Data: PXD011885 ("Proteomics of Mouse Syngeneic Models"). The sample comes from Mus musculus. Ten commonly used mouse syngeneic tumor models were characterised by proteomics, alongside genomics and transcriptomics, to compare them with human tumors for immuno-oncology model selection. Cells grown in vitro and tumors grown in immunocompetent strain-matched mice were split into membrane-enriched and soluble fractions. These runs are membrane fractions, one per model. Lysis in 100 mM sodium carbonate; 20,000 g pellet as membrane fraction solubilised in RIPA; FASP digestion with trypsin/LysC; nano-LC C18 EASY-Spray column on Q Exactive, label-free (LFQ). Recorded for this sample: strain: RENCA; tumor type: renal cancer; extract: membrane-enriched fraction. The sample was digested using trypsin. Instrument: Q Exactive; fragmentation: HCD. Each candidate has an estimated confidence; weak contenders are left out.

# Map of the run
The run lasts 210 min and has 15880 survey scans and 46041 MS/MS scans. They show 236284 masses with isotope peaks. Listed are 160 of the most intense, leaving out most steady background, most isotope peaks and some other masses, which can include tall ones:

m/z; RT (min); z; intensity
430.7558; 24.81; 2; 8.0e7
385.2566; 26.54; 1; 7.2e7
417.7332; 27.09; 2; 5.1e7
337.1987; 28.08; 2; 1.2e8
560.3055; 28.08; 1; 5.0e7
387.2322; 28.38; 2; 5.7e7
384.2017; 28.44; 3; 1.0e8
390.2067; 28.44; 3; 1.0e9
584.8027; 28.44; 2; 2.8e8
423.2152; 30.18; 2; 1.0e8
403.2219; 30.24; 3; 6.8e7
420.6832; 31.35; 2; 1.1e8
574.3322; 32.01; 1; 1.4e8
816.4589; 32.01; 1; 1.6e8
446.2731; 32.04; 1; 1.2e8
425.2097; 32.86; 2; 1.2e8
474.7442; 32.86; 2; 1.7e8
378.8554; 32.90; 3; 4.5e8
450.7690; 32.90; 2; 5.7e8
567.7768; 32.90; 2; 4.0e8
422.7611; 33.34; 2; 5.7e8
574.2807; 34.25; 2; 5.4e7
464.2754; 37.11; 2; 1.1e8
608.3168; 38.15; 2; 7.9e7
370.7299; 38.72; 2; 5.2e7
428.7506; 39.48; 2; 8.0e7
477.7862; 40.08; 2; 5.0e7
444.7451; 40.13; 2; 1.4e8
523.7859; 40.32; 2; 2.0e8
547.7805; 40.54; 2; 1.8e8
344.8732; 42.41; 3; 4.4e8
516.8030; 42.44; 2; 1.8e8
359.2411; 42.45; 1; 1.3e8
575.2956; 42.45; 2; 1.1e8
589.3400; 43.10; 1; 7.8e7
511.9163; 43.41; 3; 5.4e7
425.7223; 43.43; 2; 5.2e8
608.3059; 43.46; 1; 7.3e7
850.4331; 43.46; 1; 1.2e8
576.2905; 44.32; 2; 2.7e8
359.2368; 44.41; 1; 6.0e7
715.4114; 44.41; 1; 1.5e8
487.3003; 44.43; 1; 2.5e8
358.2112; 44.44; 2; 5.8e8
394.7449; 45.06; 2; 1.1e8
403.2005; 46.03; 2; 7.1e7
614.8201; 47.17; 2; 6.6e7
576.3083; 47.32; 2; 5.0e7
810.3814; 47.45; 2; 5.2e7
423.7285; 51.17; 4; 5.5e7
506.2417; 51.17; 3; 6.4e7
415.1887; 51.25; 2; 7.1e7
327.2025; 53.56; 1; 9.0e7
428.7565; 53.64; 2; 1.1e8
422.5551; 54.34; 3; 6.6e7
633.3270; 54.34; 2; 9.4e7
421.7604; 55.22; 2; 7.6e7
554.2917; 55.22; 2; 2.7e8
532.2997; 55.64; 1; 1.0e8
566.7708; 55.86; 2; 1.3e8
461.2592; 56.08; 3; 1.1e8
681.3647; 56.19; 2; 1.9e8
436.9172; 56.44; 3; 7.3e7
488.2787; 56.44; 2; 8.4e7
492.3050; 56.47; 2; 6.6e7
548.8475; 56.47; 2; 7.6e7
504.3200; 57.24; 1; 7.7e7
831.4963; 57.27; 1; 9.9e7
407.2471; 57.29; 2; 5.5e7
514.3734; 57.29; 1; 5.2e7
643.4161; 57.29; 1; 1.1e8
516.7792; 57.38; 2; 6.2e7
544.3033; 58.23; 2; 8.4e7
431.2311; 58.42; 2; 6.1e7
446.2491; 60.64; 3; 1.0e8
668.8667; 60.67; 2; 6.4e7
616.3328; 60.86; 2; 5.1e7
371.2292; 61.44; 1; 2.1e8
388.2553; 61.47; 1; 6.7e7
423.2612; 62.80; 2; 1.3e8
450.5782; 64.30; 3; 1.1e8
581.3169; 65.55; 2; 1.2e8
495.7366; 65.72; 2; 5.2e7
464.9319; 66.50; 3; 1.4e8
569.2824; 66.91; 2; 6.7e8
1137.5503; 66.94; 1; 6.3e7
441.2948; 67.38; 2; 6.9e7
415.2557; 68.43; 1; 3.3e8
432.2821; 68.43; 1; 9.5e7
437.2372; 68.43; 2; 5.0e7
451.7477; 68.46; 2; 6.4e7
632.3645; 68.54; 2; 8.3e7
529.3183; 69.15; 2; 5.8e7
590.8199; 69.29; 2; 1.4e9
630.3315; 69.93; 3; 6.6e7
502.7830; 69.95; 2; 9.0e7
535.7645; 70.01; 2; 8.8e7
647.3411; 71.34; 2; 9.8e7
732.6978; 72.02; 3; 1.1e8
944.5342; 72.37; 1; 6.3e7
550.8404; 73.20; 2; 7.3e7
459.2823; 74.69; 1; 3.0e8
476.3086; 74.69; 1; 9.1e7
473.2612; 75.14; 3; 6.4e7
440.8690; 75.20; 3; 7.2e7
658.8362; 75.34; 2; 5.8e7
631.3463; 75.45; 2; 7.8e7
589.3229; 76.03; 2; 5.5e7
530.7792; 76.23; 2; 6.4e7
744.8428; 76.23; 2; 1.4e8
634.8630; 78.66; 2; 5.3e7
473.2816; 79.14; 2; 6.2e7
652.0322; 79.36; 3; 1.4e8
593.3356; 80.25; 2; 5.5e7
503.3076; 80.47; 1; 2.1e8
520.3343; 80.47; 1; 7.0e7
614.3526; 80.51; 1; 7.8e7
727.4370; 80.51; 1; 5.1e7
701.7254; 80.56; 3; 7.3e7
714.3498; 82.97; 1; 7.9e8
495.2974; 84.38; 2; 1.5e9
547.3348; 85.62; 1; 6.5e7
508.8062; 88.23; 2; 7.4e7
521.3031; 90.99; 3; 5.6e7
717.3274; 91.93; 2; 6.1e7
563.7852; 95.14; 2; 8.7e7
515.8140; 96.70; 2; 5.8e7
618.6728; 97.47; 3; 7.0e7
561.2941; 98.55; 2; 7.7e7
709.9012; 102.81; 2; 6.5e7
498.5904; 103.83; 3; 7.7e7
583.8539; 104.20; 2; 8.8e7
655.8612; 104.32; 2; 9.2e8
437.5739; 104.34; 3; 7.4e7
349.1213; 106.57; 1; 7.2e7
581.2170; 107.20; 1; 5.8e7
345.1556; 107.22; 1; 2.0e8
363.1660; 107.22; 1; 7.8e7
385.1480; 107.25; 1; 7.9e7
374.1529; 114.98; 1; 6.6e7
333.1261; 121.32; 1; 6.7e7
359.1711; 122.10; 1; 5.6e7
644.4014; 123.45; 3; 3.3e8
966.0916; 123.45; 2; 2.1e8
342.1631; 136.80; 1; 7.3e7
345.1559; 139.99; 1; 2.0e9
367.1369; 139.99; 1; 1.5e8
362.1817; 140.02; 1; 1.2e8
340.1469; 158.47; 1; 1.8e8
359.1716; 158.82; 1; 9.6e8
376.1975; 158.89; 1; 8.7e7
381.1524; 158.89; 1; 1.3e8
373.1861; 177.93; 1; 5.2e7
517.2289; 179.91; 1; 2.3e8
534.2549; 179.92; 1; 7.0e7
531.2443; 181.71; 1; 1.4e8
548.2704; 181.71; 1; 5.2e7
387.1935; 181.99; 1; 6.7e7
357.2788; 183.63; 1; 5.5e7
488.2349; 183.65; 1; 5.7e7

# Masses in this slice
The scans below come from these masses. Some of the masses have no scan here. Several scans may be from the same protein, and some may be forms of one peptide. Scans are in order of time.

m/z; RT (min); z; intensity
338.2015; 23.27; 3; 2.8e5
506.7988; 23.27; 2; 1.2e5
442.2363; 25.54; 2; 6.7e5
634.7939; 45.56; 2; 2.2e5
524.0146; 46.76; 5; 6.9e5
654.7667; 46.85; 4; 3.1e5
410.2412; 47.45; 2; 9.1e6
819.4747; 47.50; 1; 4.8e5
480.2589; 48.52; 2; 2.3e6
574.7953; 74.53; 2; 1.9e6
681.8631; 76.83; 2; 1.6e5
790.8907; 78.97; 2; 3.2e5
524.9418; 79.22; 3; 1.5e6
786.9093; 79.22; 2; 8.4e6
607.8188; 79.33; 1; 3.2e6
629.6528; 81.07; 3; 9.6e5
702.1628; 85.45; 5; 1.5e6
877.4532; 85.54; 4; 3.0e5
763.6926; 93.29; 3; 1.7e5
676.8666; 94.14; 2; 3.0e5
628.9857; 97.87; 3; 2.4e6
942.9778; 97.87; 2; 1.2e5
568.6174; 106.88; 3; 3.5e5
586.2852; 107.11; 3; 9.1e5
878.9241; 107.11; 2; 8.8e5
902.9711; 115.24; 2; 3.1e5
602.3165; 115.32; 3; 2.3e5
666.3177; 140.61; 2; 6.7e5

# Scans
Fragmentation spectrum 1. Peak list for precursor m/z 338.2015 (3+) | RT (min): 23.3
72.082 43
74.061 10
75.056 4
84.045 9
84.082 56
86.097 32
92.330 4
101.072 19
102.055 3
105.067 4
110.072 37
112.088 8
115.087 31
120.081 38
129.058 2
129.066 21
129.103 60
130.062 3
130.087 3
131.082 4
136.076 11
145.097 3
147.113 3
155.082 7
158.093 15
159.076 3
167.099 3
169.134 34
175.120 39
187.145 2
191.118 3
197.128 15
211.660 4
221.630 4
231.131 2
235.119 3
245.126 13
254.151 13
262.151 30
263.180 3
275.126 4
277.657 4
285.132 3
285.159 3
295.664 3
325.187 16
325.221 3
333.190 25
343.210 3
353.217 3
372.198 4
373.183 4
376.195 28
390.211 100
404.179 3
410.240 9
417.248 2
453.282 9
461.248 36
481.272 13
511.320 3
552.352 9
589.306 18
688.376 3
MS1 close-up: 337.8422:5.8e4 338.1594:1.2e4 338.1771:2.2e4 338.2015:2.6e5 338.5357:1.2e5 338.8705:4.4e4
ID: VKPVGAAGASR, secure
Protein: Killer cell lectin-like receptor subfamily G member 2 (Klrg2, Q3UM83)
Assigned peaks:
- imm. V, 72.08
- imm. K-NH3, 84.08
- imm. R-NH3, 112.09
- y_1-NH3, 158.09
- y_3^2, 167.10
- y_1, 175.12
- y_2-NH3, 245.13
- int PVG, 254.15
- y_2, 262.15
- int PVGA, 325.19
- b_3, 325.22
- y_3, 333.19
- y_4-H2O, 372.20
- y_4-NH3, 373.18
- y_4, 390.21
- y_5, 461.25
- b_6, 552.35
- y_7, 589.31
- y_8, 688.38

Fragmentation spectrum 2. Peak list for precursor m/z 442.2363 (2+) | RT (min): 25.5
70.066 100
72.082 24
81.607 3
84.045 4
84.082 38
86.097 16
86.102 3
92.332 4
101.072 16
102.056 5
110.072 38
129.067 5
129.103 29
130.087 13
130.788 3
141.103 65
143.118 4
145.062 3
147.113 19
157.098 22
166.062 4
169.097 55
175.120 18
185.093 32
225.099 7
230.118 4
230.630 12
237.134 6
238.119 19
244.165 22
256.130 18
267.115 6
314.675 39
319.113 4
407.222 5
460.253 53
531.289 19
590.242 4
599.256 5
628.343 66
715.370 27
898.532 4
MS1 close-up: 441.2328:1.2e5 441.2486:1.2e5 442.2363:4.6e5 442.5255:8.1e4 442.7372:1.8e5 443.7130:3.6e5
ID: APSPAPSTR, secure
Protein: Killer cell lectin-like receptor subfamily G member 2 (Klrg2, Q3UM83)
Assigned peaks:
- imm. P, 70.07
- a_2, 141.10
- int PS-CO, 157.10
- b_2, 169.10
- y_1, 175.12
- int PS, 185.09
- y_4^2, 230.63
- b_3-H2O, 238.12
- b_3, 256.13
- y_6^2, 314.68
- y_4, 460.25
- y_5, 531.29
- y_6, 628.34
- y_7, 715.37

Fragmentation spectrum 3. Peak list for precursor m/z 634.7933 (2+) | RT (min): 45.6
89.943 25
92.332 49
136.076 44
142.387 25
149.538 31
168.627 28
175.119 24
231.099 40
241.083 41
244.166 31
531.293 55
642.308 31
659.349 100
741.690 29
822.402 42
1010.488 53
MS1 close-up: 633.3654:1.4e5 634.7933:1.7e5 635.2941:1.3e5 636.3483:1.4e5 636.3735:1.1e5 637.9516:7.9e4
ID: EESTYQNEIR, secure
Protein: Immunoglobulin superfamily member 5 (Igsf5, Q7TSN7)
Assigned peaks:
- imm. Y, 136.08
- y_1, 175.12
- a_2, 231.10
- b_2-H2O, 241.08
- y_4, 531.29
- y_5-NH3, 642.31
- y_5, 659.35
- y_6, 822.40
- y_8, 1010.49

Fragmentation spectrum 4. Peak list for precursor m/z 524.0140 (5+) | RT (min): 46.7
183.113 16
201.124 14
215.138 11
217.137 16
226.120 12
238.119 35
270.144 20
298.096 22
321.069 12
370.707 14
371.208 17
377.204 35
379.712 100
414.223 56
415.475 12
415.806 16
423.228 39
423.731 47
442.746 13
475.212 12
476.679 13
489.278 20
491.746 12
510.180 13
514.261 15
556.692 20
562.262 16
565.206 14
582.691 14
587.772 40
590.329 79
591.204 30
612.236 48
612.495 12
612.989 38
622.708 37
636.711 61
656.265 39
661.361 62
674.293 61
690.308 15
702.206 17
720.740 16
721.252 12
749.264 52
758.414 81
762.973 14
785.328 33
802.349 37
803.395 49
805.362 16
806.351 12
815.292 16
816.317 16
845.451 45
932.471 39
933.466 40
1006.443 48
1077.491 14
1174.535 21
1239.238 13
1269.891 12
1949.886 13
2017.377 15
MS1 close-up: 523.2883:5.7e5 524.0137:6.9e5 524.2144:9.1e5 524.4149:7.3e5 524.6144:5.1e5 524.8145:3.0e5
ID: AVC[Carbamidomethyl]C[Carbamidomethyl]EDHIHC[Carbamidomethyl]C[Carbamidomethyl]PAGFQC[Carbamidomethyl]HTEK, probable
Protein: Progranulin (Grn, P28798)
Assigned peaks:
- y_3, 377.20
- y_7^2, 475.21
- y_4, 514.26
- y_10^2, 587.77
- y_5, 674.29
- y_6-NH3, 785.33
- y_6, 802.35
- y_13^2, 816.32
- y_8, 1006.44
- y_9, 1077.49
- y_10, 1174.54
Likely co-fragmented peptide: LSSPATLNSR (2+, m/z 523.29): b_2 201.12, y_4 489.28, y_5 590.33, y_6 661.36, y_7 758.41, y_8 845.45

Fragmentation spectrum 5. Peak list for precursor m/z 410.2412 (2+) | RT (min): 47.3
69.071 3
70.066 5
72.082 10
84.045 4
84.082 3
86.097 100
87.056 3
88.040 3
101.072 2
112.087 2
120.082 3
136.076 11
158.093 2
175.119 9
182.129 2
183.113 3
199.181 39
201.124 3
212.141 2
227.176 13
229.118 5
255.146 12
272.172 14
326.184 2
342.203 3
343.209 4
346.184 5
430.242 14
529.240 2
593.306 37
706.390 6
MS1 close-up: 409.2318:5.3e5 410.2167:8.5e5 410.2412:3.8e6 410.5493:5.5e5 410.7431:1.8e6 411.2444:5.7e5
ID: ILYSAPR, secure
Protein: Claudin-3 (Cldn3, Q9Z0G9)
Assigned peaks:
- imm. P, 70.07
- imm. L/I, 86.10
- imm. R-NH3, 112.09
- imm. Y, 136.08
- y_1-NH3, 158.09
- y_1, 175.12
- a_2, 199.18
- b_2, 227.18
- y_2-NH3, 255.15
- y_2, 272.17
- y_3-NH3, 326.18
- y_3, 343.21
- y_4, 430.24
- y_5, 593.31
- y_6, 706.39

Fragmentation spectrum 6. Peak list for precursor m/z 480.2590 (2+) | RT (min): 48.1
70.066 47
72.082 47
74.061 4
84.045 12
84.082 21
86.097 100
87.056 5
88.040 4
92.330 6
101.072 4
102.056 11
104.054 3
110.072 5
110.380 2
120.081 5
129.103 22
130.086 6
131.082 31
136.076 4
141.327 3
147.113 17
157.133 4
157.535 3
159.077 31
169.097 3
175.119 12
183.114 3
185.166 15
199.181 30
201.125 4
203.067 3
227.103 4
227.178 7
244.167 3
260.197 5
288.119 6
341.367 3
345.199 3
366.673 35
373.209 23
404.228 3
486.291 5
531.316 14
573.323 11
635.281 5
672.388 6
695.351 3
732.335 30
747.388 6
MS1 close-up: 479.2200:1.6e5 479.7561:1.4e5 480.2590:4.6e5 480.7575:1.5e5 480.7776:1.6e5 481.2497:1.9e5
ID: SAEVSLPEK, secure
Protein: Immunoglobulin superfamily member 5 (Igsf5, Q7TSN7)
Assigned peaks:
- imm. P, 70.07
- imm. V, 72.08
- imm. E-H2O, 84.05
- imm. K-NH3, 84.08
- imm. L/I, 86.10
- imm. E, 102.06
- y_1-H2O, 129.10
- y_1-NH3, 130.09
- a_2, 131.08
- y_1, 147.11
- b_2, 159.08
- int SL-H2O, 183.11
- int SL, 201.13
- int PE, 227.10
- b_3, 288.12
- y_3, 373.21
- y_4, 486.29
- y_5, 573.32
- y_6, 672.39

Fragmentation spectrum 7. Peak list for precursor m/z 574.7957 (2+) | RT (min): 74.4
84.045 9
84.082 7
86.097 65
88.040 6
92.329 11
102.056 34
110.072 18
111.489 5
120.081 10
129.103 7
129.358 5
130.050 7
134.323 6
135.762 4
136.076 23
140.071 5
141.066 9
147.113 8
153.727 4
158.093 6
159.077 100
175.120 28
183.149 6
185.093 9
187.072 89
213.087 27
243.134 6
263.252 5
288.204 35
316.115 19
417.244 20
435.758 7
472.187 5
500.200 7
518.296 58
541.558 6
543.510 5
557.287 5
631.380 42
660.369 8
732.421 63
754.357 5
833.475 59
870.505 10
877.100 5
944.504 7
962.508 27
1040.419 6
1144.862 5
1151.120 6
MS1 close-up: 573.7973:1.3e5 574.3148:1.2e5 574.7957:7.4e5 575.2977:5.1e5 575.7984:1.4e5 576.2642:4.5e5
ID: DAETTLTELR, secure
Protein: Keratin, type I cytoskeletal 18 (Krt18, P05784) (or a close relative)
Assigned peaks:
- imm. E-H2O, 84.05
- imm. L/I, 86.10
- a_1, 88.04
- imm. E, 102.06
- y_1-NH3, 158.09
- a_2, 159.08
- y_1, 175.12
- b_2, 187.07
- int EL, 243.13
- y_2, 288.20
- b_3, 316.12
- y_3, 417.24
- b_5-H2O, 500.20
- y_4, 518.30
- y_5, 631.38
- y_6, 732.42
- y_7, 833.48
- y_8-H2O, 944.50

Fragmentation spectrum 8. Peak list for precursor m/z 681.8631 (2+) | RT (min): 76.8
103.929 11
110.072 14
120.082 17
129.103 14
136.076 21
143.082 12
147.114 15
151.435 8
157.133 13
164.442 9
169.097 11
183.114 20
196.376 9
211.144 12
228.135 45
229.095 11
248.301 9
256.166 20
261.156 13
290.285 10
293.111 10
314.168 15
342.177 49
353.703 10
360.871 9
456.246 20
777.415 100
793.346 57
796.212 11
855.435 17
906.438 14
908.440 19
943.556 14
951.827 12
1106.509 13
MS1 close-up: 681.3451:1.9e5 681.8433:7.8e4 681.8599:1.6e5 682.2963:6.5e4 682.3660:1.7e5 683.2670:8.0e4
ID: INNLMPAYEVAK, probable
Protein: Ceramide glucosyltransferase (Ugcg, O88693)
Assigned peaks:
- y_1-H2O, 129.10
- imm. Y, 136.08
- y_1, 147.11
- b_2, 228.14
- b_3, 342.18
- y_7, 777.42

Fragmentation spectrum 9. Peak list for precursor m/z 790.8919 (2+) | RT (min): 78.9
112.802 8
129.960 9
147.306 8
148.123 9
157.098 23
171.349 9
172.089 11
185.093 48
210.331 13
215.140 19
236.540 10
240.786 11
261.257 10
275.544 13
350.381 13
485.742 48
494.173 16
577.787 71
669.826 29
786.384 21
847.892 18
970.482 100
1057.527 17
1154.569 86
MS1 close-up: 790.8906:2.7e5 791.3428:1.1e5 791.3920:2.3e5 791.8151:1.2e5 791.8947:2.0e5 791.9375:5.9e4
ID: ELPSPSPSWAEQPR, probable
Protein: Killer cell lectin-like receptor subfamily G member 2 (Klrg2, Q3UM83)
Assigned peaks:
- int PS-CO, 157.10
- int PS, 185.09
- a_2, 215.14
- y_8^2, 485.74
- y_10^2, 577.79
- y_12^2, 669.83
- y_6, 786.38
- y_8, 970.48
- y_9, 1057.53
- y_10, 1154.57

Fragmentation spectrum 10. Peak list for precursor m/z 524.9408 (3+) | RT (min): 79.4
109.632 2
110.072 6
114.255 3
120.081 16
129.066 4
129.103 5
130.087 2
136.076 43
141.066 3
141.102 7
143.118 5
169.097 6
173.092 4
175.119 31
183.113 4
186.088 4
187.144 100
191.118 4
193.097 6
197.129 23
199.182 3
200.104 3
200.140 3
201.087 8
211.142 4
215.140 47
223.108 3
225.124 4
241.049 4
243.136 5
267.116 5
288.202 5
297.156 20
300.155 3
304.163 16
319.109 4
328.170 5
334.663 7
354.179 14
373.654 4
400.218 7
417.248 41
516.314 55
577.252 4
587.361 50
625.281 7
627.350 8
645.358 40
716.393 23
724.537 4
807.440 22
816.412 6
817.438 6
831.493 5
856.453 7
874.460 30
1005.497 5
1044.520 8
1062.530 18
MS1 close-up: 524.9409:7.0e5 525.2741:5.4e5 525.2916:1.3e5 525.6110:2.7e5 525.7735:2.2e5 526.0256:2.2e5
ID: TLPAQGMGTAEVLER, secure
Protein: Sphingosine-1-phosphate lyase 1 (Sgpl1, Q8R0X7)
Assigned peaks:
- int PA-CO, 141.10
- int PA, 169.10
- int TA, 173.09
- y_1, 175.12
- int QG, 186.09
- a_2, 187.14
- b_2-H2O, 197.13
- int AQ, 200.10
- int AE, 201.09
- int LP, 211.14
- b_2, 215.14
- int LE-H2O, 225.12
- int LE, 243.14
- int PAQ, 297.16
- int AEV, 300.16
- y_2, 304.16
- int PAQG, 354.18
- y_3-NH3, 400.22
- y_3, 417.25
- y_4, 516.31
- y_5-H2O, 627.35
- y_5, 645.36
- y_6, 716.39
- y_7, 817.44
- y_8-H2O, 856.45
- y_8, 874.46
- y_9, 1005.50
- y_10-H2O, 1044.52
- y_10, 1062.53

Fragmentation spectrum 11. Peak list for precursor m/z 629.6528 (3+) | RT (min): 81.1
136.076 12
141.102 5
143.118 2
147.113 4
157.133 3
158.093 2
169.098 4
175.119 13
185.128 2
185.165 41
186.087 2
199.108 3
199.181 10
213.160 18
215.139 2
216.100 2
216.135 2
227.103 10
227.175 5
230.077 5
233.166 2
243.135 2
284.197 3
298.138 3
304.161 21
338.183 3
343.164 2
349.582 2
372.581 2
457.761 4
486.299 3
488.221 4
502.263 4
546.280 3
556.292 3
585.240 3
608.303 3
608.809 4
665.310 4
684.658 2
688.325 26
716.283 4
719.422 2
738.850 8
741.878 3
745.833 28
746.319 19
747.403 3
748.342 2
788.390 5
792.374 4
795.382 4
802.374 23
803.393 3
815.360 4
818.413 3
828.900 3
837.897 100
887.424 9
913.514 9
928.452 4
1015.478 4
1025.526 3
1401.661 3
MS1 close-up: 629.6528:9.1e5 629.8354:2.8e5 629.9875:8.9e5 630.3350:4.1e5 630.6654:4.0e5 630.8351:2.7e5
ID: LVALDC[Carbamidomethyl]SSPRPWVC[Carbamidomethyl]AR, secure
Protein: Killer cell lectin-like receptor subfamily G member 2 (Klrg2, Q3UM83)
Assigned peaks:
- int AL-CO, 157.13
- y_1-NH3, 158.09
- y_1, 175.12
- int AL, 185.13
- a_2, 185.17
- b_2, 213.16
- b_3, 284.20
- y_4-NH3, 488.22
- y_10^2, 608.30
- y_10^2 iso1, 608.81
- y_11^2, 688.33
- y_12^2, 745.83
- y_6, 788.39
- y_13^2, 802.37
- y_14-H2O^2, 828.90
- y_14^2, 837.90
- y_15^2, 887.42

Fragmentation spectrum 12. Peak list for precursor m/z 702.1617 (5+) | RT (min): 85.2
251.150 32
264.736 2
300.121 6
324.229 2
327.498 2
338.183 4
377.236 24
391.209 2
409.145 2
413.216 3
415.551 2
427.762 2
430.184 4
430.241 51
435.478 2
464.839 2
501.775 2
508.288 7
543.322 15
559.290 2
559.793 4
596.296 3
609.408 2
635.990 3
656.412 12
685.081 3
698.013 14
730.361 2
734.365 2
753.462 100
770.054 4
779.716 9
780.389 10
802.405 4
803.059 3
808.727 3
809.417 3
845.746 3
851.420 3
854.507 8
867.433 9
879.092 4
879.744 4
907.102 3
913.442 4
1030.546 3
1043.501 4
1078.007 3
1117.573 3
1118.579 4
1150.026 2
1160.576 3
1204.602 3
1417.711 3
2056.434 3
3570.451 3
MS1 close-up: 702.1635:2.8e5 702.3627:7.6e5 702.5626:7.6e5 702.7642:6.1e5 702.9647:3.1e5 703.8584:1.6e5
ID: LHSAVLGQSHSPPVAADHTEGPFSETTPLLPGTR, probable
Protein: V-type proton ATPase subunit a (Tcirg1, Q91W06)
Assigned peaks:
- b_2, 251.15
- int PLL, 324.23
- b_3, 338.18
- y_7^2, 377.24
- b_4-H2O, 391.21
- y_4-NH3, 413.22
- y_8^2, 427.76
- y_4, 430.24
- b_5, 508.29
- y_5, 543.32
- b_11^2, 559.29
- b_19^3, 635.99
- y_6, 656.41
- b_21^3, 698.01
- b_22^3, 730.36
- y_7, 753.46
- b_25^3, 851.42
- y_8, 854.51
- b_10, 1030.55
- b_11, 1117.57
- b_11 iso1, 1118.58

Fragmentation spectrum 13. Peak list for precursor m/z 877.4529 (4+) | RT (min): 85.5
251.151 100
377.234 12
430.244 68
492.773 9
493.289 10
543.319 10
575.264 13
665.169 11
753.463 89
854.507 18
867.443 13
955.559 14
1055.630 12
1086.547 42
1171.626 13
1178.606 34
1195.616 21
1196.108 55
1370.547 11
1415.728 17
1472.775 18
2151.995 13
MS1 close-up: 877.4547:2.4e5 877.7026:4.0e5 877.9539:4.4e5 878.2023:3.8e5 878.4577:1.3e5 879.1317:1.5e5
The same neutral mass as scan 12, at another charge and at about the same time. The peaks in common include that scan's b_2, y_4, y_5, y_7, y_7^2 and y_8.
ID: LHSAVLGQSHSPPVAADHTEGPFSETTPLLPGTR, probable
Protein: V-type proton ATPase subunit a (Tcirg1, Q91W06)
Assigned peaks:
- b_2, 251.15
- y_7^2, 377.23
- y_4, 430.24
- y_5, 543.32
- y_7, 753.46
- y_8, 854.51
- y_9, 955.56
- b_22-NH3^2, 1086.55
- y_11, 1171.63
- y_23^2, 1195.62
- y_23^2 iso1, 1196.11
- y_13, 1415.73
- y_14, 1472.78

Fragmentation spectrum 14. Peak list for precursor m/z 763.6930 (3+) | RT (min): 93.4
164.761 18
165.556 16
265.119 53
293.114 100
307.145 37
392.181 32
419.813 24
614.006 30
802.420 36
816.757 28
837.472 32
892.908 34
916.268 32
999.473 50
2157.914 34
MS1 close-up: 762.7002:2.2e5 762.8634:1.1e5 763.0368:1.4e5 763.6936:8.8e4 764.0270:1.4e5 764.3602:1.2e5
ID: YEVLLC[Carbamidomethyl]VQDHDDPAIDVC[Carbamidomethyl]K, probable
Protein: Ceramide glucosyltransferase (Ugcg, O88693)
Assigned peaks:
- a_2, 265.12
- b_2, 293.11
- y_2, 307.15
- b_3, 392.18
- y_7, 802.42
- y_15^2, 892.91

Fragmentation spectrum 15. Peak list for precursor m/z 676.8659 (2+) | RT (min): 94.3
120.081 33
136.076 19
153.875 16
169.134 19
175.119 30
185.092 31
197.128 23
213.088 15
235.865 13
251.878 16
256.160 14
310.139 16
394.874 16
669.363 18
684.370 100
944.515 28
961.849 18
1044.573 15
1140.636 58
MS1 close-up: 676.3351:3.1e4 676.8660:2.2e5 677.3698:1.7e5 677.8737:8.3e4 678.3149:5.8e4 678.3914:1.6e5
ID: DPPVFIPTPVDR, probable
Protein: MKIAA0225 protein (Nup205, Q6ZQG1)
Assigned peaks:
- imm. F, 120.08
- int PV-CO, 169.13
- y_1, 175.12
- a_2, 185.09
- int PV, 197.13
- b_2, 213.09
- b_3, 310.14
- b_6, 669.36
- y_6, 684.37
- y_8, 944.52
- y_10, 1140.64

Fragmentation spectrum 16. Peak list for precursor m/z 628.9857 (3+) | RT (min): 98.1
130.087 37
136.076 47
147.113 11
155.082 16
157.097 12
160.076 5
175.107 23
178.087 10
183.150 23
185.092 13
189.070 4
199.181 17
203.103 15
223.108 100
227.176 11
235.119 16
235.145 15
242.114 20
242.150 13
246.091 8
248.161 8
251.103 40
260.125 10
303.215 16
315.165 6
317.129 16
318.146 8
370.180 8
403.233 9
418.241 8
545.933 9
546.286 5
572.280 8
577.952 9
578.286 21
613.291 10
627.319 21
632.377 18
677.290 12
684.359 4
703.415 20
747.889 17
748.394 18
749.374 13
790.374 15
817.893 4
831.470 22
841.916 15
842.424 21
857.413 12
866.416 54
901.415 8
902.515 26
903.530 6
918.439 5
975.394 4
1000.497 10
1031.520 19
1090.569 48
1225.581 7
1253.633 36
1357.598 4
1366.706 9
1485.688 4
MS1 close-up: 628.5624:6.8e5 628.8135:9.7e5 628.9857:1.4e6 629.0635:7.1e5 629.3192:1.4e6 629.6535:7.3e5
ID: TTGMGAIYGMAQATIDRK, secure
Protein: Sphingosine-1-phosphate lyase 1 (Sgpl1, Q8R0X7)
Assigned peaks:
- y_1-NH3, 130.09
- imm. Y, 136.08
- y_1, 147.11
- a_2, 175.11
- b_2-H2O, 185.09
- int GM, 189.07
- b_2, 203.10
- b_3-H2O, 242.11
- int GAI, 242.15
- int GMG, 246.09
- b_3, 260.13
- y_2, 303.22
- int GMGA, 317.13
- y_3, 418.24
- y_11^2, 627.32
- y_5, 632.38
- y_6, 703.42
- y_14^2, 747.89
- y_14^2 iso1, 748.39
- y_7, 831.47
- y_16^2, 841.92
- y_16^2 iso1, 842.42
- y_8, 902.52
- y_10, 1090.57
- y_11, 1253.63
- y_12, 1366.71
Likely co-fragmented peptide: LIIQIWDNDK (2+, m/z 629.35): b_2 227.18, y_5 677.29, y_6 790.37, y_7 918.44, y_8 1031.52

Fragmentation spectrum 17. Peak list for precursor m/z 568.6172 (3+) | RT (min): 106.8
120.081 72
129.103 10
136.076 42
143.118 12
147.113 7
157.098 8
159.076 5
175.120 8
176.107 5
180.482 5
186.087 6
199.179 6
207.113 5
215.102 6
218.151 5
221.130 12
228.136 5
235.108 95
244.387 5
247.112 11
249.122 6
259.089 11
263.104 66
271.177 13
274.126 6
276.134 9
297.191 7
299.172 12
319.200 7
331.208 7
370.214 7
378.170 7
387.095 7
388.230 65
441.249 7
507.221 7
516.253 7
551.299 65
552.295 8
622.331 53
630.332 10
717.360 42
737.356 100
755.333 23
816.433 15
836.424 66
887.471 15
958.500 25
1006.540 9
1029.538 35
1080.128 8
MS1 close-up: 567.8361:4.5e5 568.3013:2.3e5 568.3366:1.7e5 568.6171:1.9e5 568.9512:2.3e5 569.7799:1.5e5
ID: FTSSFQGIVDAYGVGR, probable
Protein: V-type proton ATPase subunit a (Tcirg1, Q91W06)
Assigned peaks:
- imm. F, 120.08
- int GV-CO, 129.10
- imm. Y, 136.08
- int GV, 157.10
- y_1, 175.12
- int QG, 186.09
- int SF-CO, 207.11
- int VD, 215.10
- a_2, 221.13
- int SF, 235.11
- b_2, 249.12
- int FQ, 276.13
- int QGI, 299.17
- y_3, 331.21
- y_4, 388.23
- y_5, 551.30
- y_6, 622.33
- y_7, 737.36
- b_7, 755.33
- y_8, 836.42
- y_10, 1006.54

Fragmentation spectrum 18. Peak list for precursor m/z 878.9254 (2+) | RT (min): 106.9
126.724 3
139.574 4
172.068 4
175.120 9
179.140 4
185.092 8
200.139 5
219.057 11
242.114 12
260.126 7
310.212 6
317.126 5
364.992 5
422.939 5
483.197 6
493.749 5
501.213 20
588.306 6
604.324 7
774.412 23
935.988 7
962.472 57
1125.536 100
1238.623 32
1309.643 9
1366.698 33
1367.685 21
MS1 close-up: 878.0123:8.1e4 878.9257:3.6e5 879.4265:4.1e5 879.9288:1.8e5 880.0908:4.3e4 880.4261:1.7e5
Against scan 16, the neutral mass is about 128.10 Da lighter. Recurring here: that scan's b_3. Moved by the same mass: scan 16's y_2 to 175.12 (y_1 here), y_8 to 774.41 (y_7 here), y_10 to 962.47 (y_9 here), y_11 to 1125.54 (y_10 here), y_12 to 1238.62 (y_11 here).
ID: TTGMGAIYGMAQATIDR, secure
Protein: Sphingosine-1-phosphate lyase 1 (Sgpl1, Q8R0X7)
Assigned peaks:
- y_1, 175.12
- b_2-H2O, 185.09
- b_3-H2O, 242.11
- b_3, 260.13
- int GMGA, 317.13
- b_6-H2O, 501.21
- y_7, 774.41
- y_9, 962.47
- y_10, 1125.54
- y_11, 1238.62
- y_12, 1309.64
- y_13, 1366.70

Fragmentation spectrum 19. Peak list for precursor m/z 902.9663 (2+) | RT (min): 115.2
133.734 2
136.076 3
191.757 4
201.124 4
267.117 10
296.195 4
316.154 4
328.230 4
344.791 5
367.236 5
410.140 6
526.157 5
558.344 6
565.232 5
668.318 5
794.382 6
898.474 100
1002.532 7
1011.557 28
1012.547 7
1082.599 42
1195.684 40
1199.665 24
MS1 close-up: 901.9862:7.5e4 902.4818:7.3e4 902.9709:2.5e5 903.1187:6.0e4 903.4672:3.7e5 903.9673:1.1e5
ID: MYDSLLALPQDLQAAR, probable
Protein: Claudin-3 (Cldn3, Q9Z0G9)
Assigned peaks:
- imm. Y, 136.08
- int SL, 201.12
- a_2, 267.12
- int DSL, 316.15
- b_3, 410.14
- y_5, 558.34
- b_7, 794.38
- y_8, 898.47
- y_9, 1011.56
- y_10, 1082.60
- y_11, 1195.68

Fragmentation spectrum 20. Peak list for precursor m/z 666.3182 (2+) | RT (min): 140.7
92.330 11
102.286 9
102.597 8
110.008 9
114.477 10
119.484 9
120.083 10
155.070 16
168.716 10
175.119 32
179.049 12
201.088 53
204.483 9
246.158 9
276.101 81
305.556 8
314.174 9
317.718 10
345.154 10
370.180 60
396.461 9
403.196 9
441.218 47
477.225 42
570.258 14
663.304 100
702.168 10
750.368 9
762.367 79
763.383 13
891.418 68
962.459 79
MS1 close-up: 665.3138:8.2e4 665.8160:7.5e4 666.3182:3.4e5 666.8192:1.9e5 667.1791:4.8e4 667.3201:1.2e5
ID: C[Pyro-carbamidomethyl]LIAEVWC[Carbamidomethyl]AAR, favoured
Protein: V-type proton ATPase subunit a (Tcirg1, Q91W06), if the peptide is right
Assigned peaks:
- y_1, 175.12
- int AE, 201.09
- y_2, 246.16
- int IAE, 314.17
- b_3, 370.18
- b_4, 441.22
- y_4, 477.23
- b_5, 570.26
- y_5, 663.30
- y_6, 762.37
- y_7, 891.42
- y_8, 962.46

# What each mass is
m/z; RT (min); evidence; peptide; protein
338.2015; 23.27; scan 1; VKPVGAAGASR; Klrg2
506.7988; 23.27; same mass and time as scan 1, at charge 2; VKPVGAAGASR; Klrg2
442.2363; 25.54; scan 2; APSPAPSTR; Klrg2
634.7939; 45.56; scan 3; EESTYQNEIR; Igsf5
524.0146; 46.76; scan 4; AVC[Carbamidomethyl]C[Carbamidomethyl]EDHIHC[Carbamidomethyl]C[Carbamidomethyl]PAGFQC[Carbamidomethyl]HTEK; Grn
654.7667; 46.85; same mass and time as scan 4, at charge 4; AVC[Carbamidomethyl]C[Carbamidomethyl]EDHIHC[Carbamidomethyl]C[Carbamidomethyl]PAGFQC[Carbamidomethyl]HTEK; Grn
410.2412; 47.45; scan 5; ILYSAPR; Cldn3
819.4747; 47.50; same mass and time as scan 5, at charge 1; ILYSAPR; Cldn3
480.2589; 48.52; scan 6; SAEVSLPEK; Igsf5
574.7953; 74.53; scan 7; DAETTLTELR; Krt18 (or a close relative)
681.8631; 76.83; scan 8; INNLMPAYEVAK; Ugcg
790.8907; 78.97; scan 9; ELPSPSPSWAEQPR; Klrg2
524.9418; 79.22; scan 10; TLPAQGMGTAEVLER; Sgpl1
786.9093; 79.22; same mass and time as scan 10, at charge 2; TLPAQGMGTAEVLER; Sgpl1
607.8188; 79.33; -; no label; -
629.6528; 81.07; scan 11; LVALDC[Carbamidomethyl]SSPRPWVC[Carbamidomethyl]AR; Klrg2
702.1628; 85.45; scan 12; LHSAVLGQSHSPPVAADHTEGPFSETTPLLPGTR; Tcirg1
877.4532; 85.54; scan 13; LHSAVLGQSHSPPVAADHTEGPFSETTPLLPGTR; Tcirg1
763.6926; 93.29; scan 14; YEVLLC[Carbamidomethyl]VQDHDDPAIDVC[Carbamidomethyl]K; Ugcg
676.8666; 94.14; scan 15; DPPVFIPTPVDR; Nup205
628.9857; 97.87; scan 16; TTGMGAIYGMAQATIDRK; Sgpl1
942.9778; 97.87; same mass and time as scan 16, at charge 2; TTGMGAIYGMAQATIDRK; Sgpl1
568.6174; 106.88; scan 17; FTSSFQGIVDAYGVGR; Tcirg1
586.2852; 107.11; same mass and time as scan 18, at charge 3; TTGMGAIYGMAQATIDR; Sgpl1
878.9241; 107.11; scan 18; TTGMGAIYGMAQATIDR; Sgpl1
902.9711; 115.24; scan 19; MYDSLLALPQDLQAAR; Cldn3
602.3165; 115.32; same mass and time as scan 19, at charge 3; MYDSLLALPQDLQAAR; Cldn3
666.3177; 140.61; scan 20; C[Pyro-carbamidomethyl]LIAEVWC[Carbamidomethyl]AAR (uncertain); Tcirg1, if the peptide is right

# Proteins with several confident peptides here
- Scans 1, 2, 9 and 11: 4 peptides of Killer cell lectin-like receptor subfamily G member 2 (Klrg2, Q3UM83). These scans cover residues 71-84, 115-134 and 369-384 of its 387 residues.
- Scans 3 and 6: 2 peptides of Immunoglobulin superfamily member 5 (Igsf5, Q7TSN7). These scans cover residues 272-281 and 323-331 of its 370 residues.
- Scans 5 and 19: 2 peptides of Claudin-3 (Cldn3, Q9Z0G9). These scans cover residues 65-80 and 195-201 of its 219 residues.
- Scans 8 and 14: 2 peptides of Ceramide glucosyltransferase (Ugcg, O88693). These scans cover residues 81-99 and 125-136 of its 394 residues.
- Scans 10, 16 and 18: 3 peptides of Sphingosine-1-phosphate lyase 1 (Sgpl1, Q8R0X7). These scans cover residues 115-129 and 519-536 of its 568 residues.
- Scans 12, 13 and 17: 2 peptides of V-type proton ATPase subunit a (Tcirg1, Q91W06). These scans cover residues 127-160 and 368-383 of its 834 residues. Scan 20 may belong here too.